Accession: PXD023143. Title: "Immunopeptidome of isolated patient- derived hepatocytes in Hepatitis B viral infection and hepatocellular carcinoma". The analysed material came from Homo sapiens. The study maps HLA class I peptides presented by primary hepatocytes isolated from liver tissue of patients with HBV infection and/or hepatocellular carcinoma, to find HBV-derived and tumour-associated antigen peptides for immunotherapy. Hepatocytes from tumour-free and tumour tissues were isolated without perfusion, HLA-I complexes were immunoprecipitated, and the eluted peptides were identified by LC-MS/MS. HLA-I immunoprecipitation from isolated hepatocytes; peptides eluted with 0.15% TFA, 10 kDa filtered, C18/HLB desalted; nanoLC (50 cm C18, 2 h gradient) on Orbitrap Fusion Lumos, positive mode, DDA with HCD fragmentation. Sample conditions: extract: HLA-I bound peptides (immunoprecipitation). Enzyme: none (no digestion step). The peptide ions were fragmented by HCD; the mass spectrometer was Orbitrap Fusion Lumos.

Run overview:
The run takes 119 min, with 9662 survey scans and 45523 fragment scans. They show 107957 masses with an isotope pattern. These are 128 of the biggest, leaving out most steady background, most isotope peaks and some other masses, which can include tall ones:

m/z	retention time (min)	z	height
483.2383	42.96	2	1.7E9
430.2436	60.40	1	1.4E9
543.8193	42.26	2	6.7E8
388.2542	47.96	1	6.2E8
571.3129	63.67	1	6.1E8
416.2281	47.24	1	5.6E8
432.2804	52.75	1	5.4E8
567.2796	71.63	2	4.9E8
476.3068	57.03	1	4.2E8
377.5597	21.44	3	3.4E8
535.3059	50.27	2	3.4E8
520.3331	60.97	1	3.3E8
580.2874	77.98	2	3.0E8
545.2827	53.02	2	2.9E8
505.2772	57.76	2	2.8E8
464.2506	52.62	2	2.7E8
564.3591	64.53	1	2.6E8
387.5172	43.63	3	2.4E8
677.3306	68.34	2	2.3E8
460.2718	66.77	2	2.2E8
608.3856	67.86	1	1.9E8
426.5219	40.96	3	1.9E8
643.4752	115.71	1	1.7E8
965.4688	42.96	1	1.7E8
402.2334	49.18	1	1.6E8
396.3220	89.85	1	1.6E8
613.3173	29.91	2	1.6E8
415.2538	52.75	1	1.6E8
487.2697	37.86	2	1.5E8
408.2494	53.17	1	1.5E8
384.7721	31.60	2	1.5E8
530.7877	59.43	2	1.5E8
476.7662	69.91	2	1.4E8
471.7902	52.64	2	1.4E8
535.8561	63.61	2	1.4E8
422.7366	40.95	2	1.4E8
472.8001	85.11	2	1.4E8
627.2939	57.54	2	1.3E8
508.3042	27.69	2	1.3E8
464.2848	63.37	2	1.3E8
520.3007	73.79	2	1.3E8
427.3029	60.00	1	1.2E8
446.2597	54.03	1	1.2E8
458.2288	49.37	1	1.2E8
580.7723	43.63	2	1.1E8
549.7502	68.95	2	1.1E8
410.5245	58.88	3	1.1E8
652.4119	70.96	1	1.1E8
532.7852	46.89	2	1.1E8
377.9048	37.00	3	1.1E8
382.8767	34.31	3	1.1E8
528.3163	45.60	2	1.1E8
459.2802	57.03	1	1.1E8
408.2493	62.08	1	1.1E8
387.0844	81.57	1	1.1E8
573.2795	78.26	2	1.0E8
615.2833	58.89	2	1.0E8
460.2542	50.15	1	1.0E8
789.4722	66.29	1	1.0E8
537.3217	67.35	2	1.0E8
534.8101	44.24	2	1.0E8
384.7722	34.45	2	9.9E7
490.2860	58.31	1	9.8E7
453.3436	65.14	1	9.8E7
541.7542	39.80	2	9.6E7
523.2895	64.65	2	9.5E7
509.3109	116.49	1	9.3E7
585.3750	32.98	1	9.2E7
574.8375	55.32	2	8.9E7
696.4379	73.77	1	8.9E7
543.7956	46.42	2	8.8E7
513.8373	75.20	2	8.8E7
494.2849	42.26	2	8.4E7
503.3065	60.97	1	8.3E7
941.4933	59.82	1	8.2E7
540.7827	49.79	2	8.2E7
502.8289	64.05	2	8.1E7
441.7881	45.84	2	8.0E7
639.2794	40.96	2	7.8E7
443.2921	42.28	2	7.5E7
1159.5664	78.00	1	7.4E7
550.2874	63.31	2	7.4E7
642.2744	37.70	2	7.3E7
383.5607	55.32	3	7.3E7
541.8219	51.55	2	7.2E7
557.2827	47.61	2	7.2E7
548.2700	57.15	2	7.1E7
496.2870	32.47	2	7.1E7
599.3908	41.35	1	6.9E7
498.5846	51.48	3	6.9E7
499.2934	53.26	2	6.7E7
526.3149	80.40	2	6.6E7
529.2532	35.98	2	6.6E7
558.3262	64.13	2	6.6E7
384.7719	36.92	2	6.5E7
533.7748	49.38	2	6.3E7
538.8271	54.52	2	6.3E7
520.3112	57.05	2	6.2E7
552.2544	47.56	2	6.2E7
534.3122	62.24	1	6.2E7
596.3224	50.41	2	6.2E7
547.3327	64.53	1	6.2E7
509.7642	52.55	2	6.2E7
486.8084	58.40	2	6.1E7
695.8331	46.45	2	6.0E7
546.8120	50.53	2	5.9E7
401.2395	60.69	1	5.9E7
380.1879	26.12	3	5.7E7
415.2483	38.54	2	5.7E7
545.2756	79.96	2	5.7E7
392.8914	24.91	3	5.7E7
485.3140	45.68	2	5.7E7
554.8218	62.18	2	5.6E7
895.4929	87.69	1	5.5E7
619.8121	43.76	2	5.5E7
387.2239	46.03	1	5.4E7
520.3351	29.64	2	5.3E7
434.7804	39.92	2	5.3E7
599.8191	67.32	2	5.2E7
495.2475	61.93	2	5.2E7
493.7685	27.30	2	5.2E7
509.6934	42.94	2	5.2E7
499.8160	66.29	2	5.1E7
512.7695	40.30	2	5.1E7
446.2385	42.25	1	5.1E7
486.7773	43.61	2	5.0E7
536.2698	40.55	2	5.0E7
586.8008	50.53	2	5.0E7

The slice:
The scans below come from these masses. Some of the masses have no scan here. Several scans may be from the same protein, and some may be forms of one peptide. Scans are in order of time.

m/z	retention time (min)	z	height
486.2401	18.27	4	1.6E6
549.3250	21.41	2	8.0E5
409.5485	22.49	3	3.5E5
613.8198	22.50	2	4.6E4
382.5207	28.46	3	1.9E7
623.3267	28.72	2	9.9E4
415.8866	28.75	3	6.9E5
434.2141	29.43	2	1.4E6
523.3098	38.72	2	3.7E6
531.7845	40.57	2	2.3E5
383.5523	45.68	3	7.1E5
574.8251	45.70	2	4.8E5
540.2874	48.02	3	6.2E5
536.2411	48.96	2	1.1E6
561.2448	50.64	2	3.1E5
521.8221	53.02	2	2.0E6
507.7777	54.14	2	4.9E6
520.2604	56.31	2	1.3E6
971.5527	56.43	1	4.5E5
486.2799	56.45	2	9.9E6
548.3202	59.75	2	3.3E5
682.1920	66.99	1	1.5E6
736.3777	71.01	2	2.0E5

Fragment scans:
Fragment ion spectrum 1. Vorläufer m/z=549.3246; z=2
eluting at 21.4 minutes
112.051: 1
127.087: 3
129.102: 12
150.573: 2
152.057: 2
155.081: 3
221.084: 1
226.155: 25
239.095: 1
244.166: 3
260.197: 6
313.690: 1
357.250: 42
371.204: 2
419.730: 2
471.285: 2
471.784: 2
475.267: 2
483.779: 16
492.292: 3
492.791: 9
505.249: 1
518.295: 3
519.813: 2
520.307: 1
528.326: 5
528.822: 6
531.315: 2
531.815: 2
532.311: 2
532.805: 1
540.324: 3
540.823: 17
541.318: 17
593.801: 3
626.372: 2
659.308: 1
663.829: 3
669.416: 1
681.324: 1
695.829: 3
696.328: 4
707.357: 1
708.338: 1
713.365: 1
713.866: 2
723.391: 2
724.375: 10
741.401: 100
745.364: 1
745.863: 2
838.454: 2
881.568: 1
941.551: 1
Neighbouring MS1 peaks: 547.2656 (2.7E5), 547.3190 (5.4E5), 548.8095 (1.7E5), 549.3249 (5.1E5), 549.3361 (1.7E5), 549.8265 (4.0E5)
Peptide: RIKNNDPKL
Probability correct: 99%
Competing matches: -
Protein: Tropomodulin-1 (TMOD1, P28289)
Fragment assignments: 260.20 (y2), 357.25 (y3), 626.37 (b5), 313.69 (b5++), 741.40 (b6), 371.20 (b6++), 838.45 (b7), 419.73 (b7++), 483.78 (b8++), 723.39 (b6-H2O), 724.38 (b6-NH3), 475.27 (b8-NH3++), 540.32 (p-H2O++), 226.16 (int PK)

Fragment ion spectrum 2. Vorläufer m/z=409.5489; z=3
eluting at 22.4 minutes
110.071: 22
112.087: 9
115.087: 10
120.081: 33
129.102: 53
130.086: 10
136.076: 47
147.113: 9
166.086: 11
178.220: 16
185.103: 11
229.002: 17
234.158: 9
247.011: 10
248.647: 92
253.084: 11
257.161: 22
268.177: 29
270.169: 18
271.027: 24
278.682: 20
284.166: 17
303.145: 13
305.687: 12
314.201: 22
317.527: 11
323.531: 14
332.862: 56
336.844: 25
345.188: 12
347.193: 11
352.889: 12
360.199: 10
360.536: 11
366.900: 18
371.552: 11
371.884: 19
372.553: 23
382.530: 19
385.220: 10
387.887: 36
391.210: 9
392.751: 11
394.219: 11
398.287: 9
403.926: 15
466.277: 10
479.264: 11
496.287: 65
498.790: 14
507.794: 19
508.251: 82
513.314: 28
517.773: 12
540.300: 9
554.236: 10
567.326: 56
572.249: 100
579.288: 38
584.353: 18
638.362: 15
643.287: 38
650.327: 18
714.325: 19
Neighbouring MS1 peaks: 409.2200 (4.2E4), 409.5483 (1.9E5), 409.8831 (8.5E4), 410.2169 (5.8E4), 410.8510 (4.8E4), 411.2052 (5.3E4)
Peptide: KRLDAAYRSM(+15.99)
Probability correct: 99%
Competing matches: -
Protein: YTH domain-containing family protein 2 (YTHDF2, Q9Y5A9)
Fragment assignments: 253.08 (y2), 572.25 (y4), 643.29 (y5), 714.33 (y6), 398.29 (b3), 513.31 (b4), 257.16 (b4++), 584.35 (b5), 345.19 (y3-CH4SO), 508.25 (y4-CH4SO), 554.24 (y4-H2O), 579.29 (y5-CH4SO), 650.33 (y6-CH4SO), 268.18 (b2-NH3), 496.29 (b4-NH3), 248.65 (b4-NH3++), 567.33 (b5-NH3), 284.17 (b5-NH3++), 638.36 (b6-NH3), 479.26 (b8-NH3++), 385.22 (int RLD), 391.21 (int AYR), 112.09 (immonium R-NH3), 136.08 (immonium Y)

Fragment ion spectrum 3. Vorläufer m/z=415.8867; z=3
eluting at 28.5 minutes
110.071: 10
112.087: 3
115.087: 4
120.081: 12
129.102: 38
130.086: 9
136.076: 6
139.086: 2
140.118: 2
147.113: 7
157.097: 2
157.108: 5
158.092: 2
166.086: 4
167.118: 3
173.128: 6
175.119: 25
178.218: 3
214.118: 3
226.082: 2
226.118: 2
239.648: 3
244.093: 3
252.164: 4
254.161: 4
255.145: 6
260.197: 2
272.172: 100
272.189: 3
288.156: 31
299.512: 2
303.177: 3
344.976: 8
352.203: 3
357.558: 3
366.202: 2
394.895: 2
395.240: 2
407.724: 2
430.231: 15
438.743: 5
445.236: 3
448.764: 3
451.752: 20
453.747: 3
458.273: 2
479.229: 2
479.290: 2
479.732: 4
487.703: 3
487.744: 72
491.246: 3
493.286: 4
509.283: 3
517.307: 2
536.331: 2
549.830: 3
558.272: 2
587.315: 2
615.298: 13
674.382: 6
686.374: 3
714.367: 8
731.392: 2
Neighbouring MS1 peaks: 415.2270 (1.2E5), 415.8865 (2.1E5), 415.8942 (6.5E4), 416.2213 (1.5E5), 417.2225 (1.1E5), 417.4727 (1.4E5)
Peptide: RRFDGVQDPR
Probability correct: 99%
Competing matches: -
Protein: Membrane-associated progesterone receptor component 1 (PGRMC1, O00264)
Fragment assignments: 175.12 (y1), 272.17 (y2), 157.11 (b2++), 288.16 (b4++), 731.39 (b6), 366.20 (b6++), 430.23 (b7++), 487.74 (b8++), 158.09 (y1-NH3), 254.16 (y2-H2O), 255.15 (y2-NH3), 615.30 (b5-NH3), 714.37 (b6-NH3), 479.23 (b8-NH3++), 129.10 (int GV-CO), 157.10 (int GV), 244.09 (int QD), 112.09 (immonium R-NH3), 120.08 (immonium F)

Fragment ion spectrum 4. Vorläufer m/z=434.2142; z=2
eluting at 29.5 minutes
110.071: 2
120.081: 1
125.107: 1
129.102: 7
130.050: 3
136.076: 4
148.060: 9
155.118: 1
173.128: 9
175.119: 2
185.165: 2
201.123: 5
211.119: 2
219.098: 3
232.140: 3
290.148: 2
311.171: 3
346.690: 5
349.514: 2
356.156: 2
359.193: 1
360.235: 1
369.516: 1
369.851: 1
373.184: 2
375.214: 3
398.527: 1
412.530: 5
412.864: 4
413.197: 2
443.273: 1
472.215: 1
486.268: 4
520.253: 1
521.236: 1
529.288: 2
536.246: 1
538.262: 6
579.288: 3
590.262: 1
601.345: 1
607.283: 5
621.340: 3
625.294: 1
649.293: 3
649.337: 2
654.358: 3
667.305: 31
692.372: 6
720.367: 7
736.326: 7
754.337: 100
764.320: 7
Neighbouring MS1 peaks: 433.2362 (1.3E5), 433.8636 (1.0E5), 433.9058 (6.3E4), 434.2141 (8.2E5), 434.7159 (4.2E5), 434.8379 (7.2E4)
Peptide: LSPDGHEL
Probability correct: 90%
Competing matches: LSERYAE (confidence 5%)
Another sequence also explains some of the peaks.
Protein: Pleckstrin homology domain-containing family H member 3 (PLEKHH3, Q7Z736)
Fragment assignments under the best match: 667.31 (y6), 754.34 (y7), 201.12 (b2), 607.28 (b6), 736.33 (b7), 649.29 (y6-H2O), 173.13 (a2), 579.29 (a6), 110.07 (immonium H)

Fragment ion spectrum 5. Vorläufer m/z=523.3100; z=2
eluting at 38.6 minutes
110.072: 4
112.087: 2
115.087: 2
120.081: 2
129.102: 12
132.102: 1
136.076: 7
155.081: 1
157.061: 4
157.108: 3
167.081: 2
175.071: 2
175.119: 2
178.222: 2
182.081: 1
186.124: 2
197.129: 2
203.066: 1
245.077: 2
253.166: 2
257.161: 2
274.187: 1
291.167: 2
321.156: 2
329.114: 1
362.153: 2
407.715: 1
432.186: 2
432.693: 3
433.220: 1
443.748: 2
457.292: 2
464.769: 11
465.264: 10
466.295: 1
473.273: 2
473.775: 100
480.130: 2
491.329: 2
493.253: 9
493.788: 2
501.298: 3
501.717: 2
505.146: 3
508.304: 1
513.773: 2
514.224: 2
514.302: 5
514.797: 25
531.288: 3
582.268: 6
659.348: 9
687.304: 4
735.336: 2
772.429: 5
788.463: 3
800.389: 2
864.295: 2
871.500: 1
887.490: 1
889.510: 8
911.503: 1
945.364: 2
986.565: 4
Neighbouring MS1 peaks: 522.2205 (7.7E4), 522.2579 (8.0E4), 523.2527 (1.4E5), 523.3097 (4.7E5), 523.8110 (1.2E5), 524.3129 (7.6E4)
Peptide: RTSSVQLRV
Probability correct: 98%
Competing matches: -
Protein: Transmembrane and coiled-coil domain-containing protein 4 (TMCO4, Q5TGY1)
Fragment assignments: 274.19 (y2), 788.46 (y7), 889.51 (y8), 531.29 (b5), 659.35 (b6), 772.43 (b7), 464.77 (b8++), 257.16 (y2-NH3), 871.50 (y8-H2O), 911.50 (b8-NH3), 514.30 (p-H2O++), 514.80 (p-NH3++), 112.09 (immonium R-NH3)

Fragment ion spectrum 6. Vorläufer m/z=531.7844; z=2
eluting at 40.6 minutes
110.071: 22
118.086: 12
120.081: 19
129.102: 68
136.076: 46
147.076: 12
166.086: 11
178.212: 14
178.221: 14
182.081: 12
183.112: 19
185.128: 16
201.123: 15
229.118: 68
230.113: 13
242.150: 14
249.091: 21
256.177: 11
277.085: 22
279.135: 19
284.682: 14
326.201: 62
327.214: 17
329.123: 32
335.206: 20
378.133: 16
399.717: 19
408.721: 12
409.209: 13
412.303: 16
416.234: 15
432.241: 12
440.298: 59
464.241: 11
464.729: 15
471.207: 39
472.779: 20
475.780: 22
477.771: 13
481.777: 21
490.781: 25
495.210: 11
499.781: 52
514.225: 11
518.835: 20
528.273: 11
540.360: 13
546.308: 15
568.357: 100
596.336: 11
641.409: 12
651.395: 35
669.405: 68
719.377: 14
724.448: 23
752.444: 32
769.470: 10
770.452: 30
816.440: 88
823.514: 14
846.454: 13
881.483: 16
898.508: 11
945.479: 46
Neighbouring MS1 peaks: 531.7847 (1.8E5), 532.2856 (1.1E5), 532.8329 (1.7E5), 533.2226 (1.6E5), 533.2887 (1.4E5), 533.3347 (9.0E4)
Peptide: RVAIQTM(+15.99)EV
Probability correct: 99%
Competing matches: -
Protein: Ubiquitin carboxyl-terminal hydrolase 24 (USP24, Q9UPU5)
Fragment assignments: 118.09 (y1), 495.21 (y4), 256.18 (b2), 327.21 (b3), 440.30 (b4), 568.36 (b5), 284.68 (b5++), 669.41 (b6), 335.21 (b6++), 816.44 (b7), 408.72 (b7++), 945.48 (b8), 229.12 (y2-H2O), 651.40 (b6-H2O), 326.20 (b6-H2O++), 752.44 (b7-CH4SO), 399.72 (b7-H2O++), 881.48 (b8-CH4SO), 464.24 (b8-H2O++), 464.73 (b8-NH3++), 412.30 (a4), 540.36 (a5), 641.41 (a6), 499.78 (p-CH4SO++), 185.13 (int AI), 230.11 (int QT), 242.15 (int IQ), 249.09 (int TM(+15.99)), 277.09 (int M(+15.99)E), 378.13 (int TM(+15.99)E)

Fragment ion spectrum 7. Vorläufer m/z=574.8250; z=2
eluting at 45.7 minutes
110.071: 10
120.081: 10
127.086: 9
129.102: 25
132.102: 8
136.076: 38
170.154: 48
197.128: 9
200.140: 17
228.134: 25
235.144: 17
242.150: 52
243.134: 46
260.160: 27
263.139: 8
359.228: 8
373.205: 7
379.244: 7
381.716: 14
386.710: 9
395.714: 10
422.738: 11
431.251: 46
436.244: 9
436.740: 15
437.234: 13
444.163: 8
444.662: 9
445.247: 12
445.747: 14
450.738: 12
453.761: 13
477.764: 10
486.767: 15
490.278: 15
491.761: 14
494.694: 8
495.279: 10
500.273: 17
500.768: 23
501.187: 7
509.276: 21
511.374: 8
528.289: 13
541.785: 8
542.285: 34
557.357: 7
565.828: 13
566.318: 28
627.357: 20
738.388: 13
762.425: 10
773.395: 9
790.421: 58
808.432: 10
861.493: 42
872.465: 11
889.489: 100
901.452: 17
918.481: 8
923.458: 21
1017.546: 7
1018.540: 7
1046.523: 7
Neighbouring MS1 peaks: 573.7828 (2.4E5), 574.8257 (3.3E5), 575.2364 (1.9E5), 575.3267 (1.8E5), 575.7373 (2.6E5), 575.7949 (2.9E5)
Peptide: QRKDVYVQL
Probability correct: 99%
Competing matches: -
Protein: Lamina-associated polypeptide 2, isoform alpha (TMPO, P42166)
Fragment assignments: 132.10 (y1), 260.16 (y2), 359.23 (y3), 528.29 (b4), 627.36 (b5), 790.42 (b6), 395.71 (b6++), 889.49 (b7), 445.25 (b7++), 1017.55 (b8), 509.28 (b8++), 242.15 (y2-H2O), 243.13 (y2-NH3), 773.40 (b6-NH3), 386.71 (b6-H2O++), 872.47 (b7-NH3), 436.24 (b7-H2O++), 436.74 (b7-NH3++), 500.27 (b8-H2O++), 500.77 (b8-NH3++), 762.43 (a6), 861.49 (a7), 200.14 (int VQ-CO), 228.13 (int VQ), 235.14 (int VY-CO), 263.14 (int VY), 136.08 (immonium Y), 1018.54 (b8 isotope)

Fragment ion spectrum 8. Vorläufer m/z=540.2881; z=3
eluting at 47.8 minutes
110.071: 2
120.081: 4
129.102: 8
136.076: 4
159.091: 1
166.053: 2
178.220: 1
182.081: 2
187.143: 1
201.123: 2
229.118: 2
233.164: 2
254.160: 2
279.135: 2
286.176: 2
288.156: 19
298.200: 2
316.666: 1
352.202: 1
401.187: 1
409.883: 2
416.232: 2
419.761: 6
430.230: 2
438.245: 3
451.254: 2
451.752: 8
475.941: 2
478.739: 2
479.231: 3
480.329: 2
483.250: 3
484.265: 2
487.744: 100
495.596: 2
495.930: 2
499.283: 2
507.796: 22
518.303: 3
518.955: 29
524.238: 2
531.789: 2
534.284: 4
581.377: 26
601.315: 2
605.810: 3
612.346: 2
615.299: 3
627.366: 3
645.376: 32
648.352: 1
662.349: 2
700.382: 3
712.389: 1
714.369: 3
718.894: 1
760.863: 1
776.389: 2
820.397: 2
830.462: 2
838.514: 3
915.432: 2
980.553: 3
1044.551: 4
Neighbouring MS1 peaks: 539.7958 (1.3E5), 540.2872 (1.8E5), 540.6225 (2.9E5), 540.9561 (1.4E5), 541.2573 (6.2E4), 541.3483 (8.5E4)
Relative to scan 3, this peptide measures about 373.20 Da heavier. Recurring here: scan 3's b4++, b7++ and b8++. Moved by the same mass: that scan's y2 to 645.38 (y5 here).
Peptide: RRFDGVQDPRILM(+15.99)
Probability correct: 99%
Competing matches: -
Protein: Membrane-associated progesterone receptor component 1 (PGRMC1, O00264)
Fragment assignments: 166.05 (y1), 279.14 (y2), 645.38 (y5), 1044.55 (y9), 288.16 (b4++), 316.67 (b5++), 430.23 (b7++), 487.74 (b8++), 581.38 (y5-CH4SO), 980.55 (y9-CH4SO), 615.30 (b5-NH3), 714.37 (b6-NH3), 478.74 (b8-H2O++), 479.23 (b8-NH3++), 605.81 (b10-NH3++), 662.35 (b11-NH3++), 718.89 (b12-NH3++), 518.96 (p-CH4SO+++), 534.28 (p-H2O+++), 254.16 (int PR), 480.33 (int PRIL), 120.08 (immonium F)

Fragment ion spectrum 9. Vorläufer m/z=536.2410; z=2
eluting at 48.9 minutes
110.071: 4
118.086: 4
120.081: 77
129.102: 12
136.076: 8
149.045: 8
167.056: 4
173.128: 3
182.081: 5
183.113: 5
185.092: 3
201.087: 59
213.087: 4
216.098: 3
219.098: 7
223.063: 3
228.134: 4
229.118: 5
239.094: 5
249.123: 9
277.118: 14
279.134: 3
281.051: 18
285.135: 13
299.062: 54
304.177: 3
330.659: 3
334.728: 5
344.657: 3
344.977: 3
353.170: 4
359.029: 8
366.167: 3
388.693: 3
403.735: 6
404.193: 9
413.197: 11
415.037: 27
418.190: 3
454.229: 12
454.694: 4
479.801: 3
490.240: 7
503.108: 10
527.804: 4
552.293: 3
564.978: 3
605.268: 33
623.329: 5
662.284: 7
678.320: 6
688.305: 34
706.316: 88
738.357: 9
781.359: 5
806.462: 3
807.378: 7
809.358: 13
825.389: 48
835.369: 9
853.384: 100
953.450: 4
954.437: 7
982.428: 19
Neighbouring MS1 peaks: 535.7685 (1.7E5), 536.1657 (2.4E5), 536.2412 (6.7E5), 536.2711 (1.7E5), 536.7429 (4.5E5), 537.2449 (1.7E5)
Peptide: FRADDTFEA
Probability correct: 99%
Competing matches: -
Protein: Elongin-B (ELOB, Q15370)
Fragment assignments: 219.10 (y2), 366.17 (y3), 304.18 (b2), 490.24 (b4), 605.27 (b5), 706.32 (b6), 853.38 (b7), 982.43 (b8), 201.09 (y2-H2O), 688.31 (b6-H2O), 344.66 (b6-H2O++), 835.37 (b7-H2O), 418.19 (b7-H2O++), 678.32 (a6), 825.39 (a7), 954.44 (a8), 249.12 (int TF), 277.12 (int FE), 120.08 (immonium F)

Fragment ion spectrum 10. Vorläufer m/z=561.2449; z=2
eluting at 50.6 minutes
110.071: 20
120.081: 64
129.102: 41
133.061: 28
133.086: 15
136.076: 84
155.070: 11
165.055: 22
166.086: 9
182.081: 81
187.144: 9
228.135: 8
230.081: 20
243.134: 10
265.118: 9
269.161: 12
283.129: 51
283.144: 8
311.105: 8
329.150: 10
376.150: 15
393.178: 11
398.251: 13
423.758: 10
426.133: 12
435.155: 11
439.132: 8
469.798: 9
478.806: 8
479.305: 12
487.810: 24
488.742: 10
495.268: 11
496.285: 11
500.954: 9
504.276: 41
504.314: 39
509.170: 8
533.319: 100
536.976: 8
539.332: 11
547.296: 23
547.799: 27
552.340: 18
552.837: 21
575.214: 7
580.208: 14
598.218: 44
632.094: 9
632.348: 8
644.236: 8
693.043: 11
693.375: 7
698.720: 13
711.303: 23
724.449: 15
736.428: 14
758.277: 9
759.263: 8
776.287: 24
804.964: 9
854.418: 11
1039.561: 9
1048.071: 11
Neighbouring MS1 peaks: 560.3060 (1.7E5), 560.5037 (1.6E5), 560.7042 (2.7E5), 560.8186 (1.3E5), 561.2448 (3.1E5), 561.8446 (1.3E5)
Peptide: YM(+15.99)DTAIQTY
Probability correct: 99%
Competing matches: -
Protein: Trafficking protein particle complex subunit 8 (TRAPPC8, Q9Y2L5)
Fragment assignments: 182.08 (y1), 283.13 (y2), 311.11 (b2), 426.13 (b3), 598.22 (b5), 711.30 (b6), 265.12 (y2-H2O), 393.18 (y3-H2O), 509.17 (b4-H2O), 580.21 (b5-H2O), 435.16 (int M(+15.99)DTA), 136.08 (immonium Y)

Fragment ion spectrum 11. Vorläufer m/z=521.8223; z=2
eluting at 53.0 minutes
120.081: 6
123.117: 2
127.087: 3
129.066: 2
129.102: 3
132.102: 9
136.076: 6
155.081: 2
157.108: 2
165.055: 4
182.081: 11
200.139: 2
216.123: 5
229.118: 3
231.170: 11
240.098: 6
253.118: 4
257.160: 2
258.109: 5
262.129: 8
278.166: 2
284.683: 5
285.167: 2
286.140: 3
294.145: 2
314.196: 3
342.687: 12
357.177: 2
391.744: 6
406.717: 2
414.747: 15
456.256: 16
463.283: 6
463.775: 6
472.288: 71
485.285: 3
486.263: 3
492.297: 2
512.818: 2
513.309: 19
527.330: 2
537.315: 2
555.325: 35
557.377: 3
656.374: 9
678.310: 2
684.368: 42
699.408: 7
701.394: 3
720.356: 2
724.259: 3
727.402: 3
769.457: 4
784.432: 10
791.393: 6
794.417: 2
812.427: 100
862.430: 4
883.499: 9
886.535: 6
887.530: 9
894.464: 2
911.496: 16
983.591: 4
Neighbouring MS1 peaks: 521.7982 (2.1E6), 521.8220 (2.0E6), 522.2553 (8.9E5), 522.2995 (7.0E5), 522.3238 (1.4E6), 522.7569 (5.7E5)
Peptide: RSLEAVIRV
Probability correct: 90%
Competing matches: -
Protein: Histone deacetylase 7 (HDAC7, Q8WUI4)
Fragment assignments: 557.38 (y5), 886.54 (y8), 486.26 (b4), 656.37 (b6), 769.46 (b7), 463.28 (b8++), 257.16 (y2-NH3), 391.74 (y7-NH3++), 512.82 (p-H2O++), 513.31 (p-NH3++)

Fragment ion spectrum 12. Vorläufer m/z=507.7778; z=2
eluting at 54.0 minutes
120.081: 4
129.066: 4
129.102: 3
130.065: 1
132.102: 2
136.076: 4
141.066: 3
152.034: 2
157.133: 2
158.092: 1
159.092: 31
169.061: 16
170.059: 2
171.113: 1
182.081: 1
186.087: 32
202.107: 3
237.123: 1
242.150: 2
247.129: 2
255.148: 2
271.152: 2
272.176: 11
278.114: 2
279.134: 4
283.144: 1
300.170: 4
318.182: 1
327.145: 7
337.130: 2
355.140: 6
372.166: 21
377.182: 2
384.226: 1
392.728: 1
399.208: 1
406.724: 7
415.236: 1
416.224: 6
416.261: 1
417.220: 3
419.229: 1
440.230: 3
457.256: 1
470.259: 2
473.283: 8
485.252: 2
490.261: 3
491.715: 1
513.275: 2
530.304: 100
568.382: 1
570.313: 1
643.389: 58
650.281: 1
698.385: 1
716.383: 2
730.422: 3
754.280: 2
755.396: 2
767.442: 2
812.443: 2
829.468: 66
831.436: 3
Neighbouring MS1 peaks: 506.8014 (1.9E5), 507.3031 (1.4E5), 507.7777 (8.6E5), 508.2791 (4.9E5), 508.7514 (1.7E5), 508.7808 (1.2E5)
Peptide: GQWLGGRQI
Probability correct: 99%
Competing matches: -
Protein: Nucleolysin TIAR (TIAL1, Q01085) (or a close relative)
Fragment assignments: 132.10 (y1), 416.26 (y3), 473.28 (y4), 530.30 (y5), 643.39 (y6), 829.47 (y7), 415.24 (y7++), 186.09 (b2), 372.17 (b3), 485.25 (b4), 755.40 (b7), 242.15 (y2-H2O), 513.28 (y5-NH3), 812.44 (y7-NH3), 406.72 (y7-NH3++), 169.06 (b2-NH3), 355.14 (b3-NH3), 158.09 (a2), 457.26 (a4), 171.11 (int LG), 271.15 (int GGR), 272.18 (int WL-CO), 300.17 (int WL), 399.21 (int GGRQ), 159.09 (immonium W)

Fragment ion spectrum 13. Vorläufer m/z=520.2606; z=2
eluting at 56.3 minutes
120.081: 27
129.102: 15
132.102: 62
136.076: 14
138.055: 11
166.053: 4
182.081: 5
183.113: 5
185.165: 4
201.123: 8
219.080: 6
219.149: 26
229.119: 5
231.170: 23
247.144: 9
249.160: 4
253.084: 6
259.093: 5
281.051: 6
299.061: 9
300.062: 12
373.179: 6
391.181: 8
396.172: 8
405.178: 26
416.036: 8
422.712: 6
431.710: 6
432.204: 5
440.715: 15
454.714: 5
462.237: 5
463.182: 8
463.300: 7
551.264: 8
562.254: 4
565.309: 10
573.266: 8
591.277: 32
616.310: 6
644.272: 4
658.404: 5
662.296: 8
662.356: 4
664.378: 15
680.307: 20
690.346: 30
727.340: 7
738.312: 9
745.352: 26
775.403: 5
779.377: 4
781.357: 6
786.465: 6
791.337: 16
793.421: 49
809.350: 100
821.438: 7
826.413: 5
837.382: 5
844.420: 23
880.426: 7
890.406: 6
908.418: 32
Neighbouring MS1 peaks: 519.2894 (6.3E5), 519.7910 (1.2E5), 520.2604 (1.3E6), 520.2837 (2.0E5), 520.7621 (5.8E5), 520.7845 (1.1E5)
Peptide: AM(+15.99)KGFEEVI
Probability correct: 99%
Competing matches: -
Protein: Mitochondrial import receptor subunit TOM70 (TOMM70, O94826)
Fragment assignments: 132.10 (y1), 231.17 (y2), 821.44 (y7), 219.08 (b2), 551.26 (b5), 680.31 (b6), 809.35 (b7), 405.18 (b7++), 908.42 (b8), 454.71 (b8++), 616.31 (b6-CH4SO), 662.30 (b6-H2O), 745.35 (b7-CH4SO), 791.34 (b7-H2O), 396.17 (b7-H2O++), 844.42 (b8-CH4SO), 890.41 (b8-H2O), 781.36 (a7), 880.43 (a8), 201.12 (int EV-CO), 229.12 (int EV), 259.09 (int EE), 462.24 (int KGFE), 463.18 (int GFEE), 120.08 (immonium F)

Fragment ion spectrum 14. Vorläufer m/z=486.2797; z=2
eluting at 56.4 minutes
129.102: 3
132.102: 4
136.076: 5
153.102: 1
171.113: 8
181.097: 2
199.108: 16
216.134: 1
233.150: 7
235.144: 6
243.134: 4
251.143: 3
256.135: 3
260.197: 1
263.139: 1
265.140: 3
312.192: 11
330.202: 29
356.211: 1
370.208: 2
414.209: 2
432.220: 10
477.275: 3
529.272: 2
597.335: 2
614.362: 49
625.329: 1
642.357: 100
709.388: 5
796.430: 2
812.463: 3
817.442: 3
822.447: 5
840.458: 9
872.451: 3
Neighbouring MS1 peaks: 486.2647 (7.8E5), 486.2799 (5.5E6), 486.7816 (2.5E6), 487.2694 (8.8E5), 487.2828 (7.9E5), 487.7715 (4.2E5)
Peptide: RSSTPLPTI
Probability correct: 99%
Competing matches: -
Protein: Lamina-associated polypeptide 2, isoform alpha (TMPO, P42166)
Fragment assignments: 132.10 (y1), 233.15 (y2), 330.20 (y3), 432.22 (b4), 529.27 (b5), 265.14 (b5++), 642.36 (b6), 370.21 (b7++), 840.46 (b8), 312.19 (y3-H2O), 414.21 (b4-H2O), 256.14 (b5-H2O++), 625.33 (b6-NH3), 822.45 (b8-H2O), 614.36 (a6), 812.46 (a8), 477.28 (p-H2O++), 171.11 (int TP-CO), 181.10 (int TP-H2O), 199.11 (int TP)

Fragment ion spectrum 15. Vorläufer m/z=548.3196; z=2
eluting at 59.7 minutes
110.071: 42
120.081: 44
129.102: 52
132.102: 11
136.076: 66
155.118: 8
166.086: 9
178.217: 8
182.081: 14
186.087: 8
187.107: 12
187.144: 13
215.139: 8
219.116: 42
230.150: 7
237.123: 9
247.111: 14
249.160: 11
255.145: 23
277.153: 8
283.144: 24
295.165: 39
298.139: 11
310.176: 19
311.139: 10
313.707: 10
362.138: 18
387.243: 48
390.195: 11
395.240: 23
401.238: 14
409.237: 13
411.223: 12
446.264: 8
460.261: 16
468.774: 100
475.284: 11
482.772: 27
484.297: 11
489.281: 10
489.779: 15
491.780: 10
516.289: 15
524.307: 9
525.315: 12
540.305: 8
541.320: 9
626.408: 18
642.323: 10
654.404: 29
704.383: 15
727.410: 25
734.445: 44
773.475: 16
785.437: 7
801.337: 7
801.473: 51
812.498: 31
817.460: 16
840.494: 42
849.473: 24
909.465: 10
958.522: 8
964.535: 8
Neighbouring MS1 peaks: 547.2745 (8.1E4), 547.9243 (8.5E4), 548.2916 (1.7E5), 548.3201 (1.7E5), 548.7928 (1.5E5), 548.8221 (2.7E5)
Peptide: ARQKGIFYL
Probability correct: 75%
Competing matches: RQKQLFYL (confidence 25%)
Another sequence also explains some of the peaks.
Protein: Palmitoyltransferase ZDHHC9 (ZDHHC9, Q9Y397), if the peptide is right
Fragment assignments under the best match: 132.10 (y1), 295.17 (y2), 484.30 (b4), 541.32 (b5), 654.40 (b6), 801.47 (b7), 401.24 (b7++), 964.54 (b8), 482.77 (b8++), 277.15 (y2-H2O), 626.41 (a6), 773.48 (a7), 120.08 (immonium F), 136.08 (immonium Y)
Further peaks fit a co-eluting peptide: M(+15.99)VDPLLTKY (2+), giving 182.08 (y1), 247.11 (b2), 310.18 (y2), 362.14 (b3), 411.22 (y3), 524.31 (y4), 734.45 (y6), 849.47 (y7)

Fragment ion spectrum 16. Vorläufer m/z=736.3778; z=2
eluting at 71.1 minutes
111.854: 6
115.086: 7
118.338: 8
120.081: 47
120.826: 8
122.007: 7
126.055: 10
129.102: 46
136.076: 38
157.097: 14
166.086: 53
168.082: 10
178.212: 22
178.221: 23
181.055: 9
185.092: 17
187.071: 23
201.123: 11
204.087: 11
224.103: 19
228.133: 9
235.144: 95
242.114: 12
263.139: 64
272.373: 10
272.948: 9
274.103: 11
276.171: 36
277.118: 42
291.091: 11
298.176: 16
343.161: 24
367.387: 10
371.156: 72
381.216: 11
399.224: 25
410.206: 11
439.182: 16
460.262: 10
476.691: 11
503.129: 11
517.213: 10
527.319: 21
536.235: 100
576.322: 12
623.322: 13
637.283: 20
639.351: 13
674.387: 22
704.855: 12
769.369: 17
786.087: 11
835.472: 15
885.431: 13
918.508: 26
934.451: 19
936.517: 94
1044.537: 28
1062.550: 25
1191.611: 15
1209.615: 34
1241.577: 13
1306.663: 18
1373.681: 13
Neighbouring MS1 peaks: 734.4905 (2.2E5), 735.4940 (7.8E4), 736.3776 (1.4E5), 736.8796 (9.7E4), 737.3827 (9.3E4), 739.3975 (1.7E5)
Peptide: VYFKPSLTPSGEF
Probability correct: 99%
Competing matches: -
Protein: Nuclear pore complex protein Nup153 (NUP153, P49790)
Fragment assignments: 166.09 (y1), 439.18 (y4), 536.24 (y5), 637.28 (y6), 934.45 (y9), 1062.55 (y10), 1209.62 (y11), 263.14 (b2), 410.21 (b3), 835.47 (b7), 936.52 (b8), 1306.66 (b12), 277.12 (y2-H2O), 1044.54 (y10-H2O), 1191.61 (y11-H2O), 918.51 (b8-H2O), 235.14 (a2), 157.10 (int PS-CO), 185.09 (int PS), 187.07 (int GE), 201.12 (int SL), 224.10 (int PSG-H2O), 242.11 (int PSG), 274.10 (int SGE), 276.17 (int FK), 298.18 (int PSL), 343.16 (int TPSG), 371.16 (int PSGE), 399.22 (int PSLT), 120.08 (immonium F), 136.08 (immonium Y)

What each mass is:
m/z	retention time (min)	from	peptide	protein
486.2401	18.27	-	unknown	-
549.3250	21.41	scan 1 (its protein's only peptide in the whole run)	RIKNNDPKL	TMOD1 (rests on one peptide)
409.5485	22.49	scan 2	KRLDAAYRSM(+15.99)	YTHDF2
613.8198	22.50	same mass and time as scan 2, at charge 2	KRLDAAYRSM(+15.99)	YTHDF2
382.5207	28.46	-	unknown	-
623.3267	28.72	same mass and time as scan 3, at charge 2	RRFDGVQDPR	PGRMC1
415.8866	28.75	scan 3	RRFDGVQDPR	PGRMC1
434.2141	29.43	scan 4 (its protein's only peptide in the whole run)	LSPDGHEL	PLEKHH3 (rests on one peptide)
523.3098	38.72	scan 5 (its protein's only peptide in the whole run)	RTSSVQLRV	TMCO4 (rests on one peptide)
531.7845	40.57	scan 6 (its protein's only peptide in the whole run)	RVAIQTM(+15.99)EV	USP24 (rests on one peptide)
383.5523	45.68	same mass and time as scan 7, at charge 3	QRKDVYVQL	TMPO
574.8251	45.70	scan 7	QRKDVYVQL	TMPO
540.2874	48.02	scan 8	RRFDGVQDPRILM(+15.99)	PGRMC1
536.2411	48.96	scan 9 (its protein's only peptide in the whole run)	FRADDTFEA	ELOB (rests on one peptide)
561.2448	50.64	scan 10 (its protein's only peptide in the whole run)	YM(+15.99)DTAIQTY	TRAPPC8 (rests on one peptide)
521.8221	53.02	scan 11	RSLEAVIRV	HDAC7
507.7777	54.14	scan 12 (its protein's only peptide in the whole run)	GQWLGGRQI	TIAL1 (or a close relative) (rests on one peptide)
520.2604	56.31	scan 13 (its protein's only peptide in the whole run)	AM(+15.99)KGFEEVI	TOMM70 (rests on one peptide)
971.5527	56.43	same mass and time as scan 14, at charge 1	RSSTPLPTI	TMPO
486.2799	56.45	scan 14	RSSTPLPTI	TMPO
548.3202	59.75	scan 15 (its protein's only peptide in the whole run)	ARQKGIFYL (uncertain)	ZDHHC9, if the peptide is right (rests on one peptide)
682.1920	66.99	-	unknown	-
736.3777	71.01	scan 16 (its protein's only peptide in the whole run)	VYFKPSLTPSGEF	NUP153 (rests on one peptide)

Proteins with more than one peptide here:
- Scans 3 and 8: 2 peptides of Membrane-associated progesterone receptor component 1 (PGRMC1, O00264). These scans cover residues 79-91 of its 195 residues.
- Scans 7 and 14: 2 peptides of Lamina-associated polypeptide 2, isoform alpha (TMPO, P42166). These scans cover residues 32-40 and 157-165 of its 694 residues.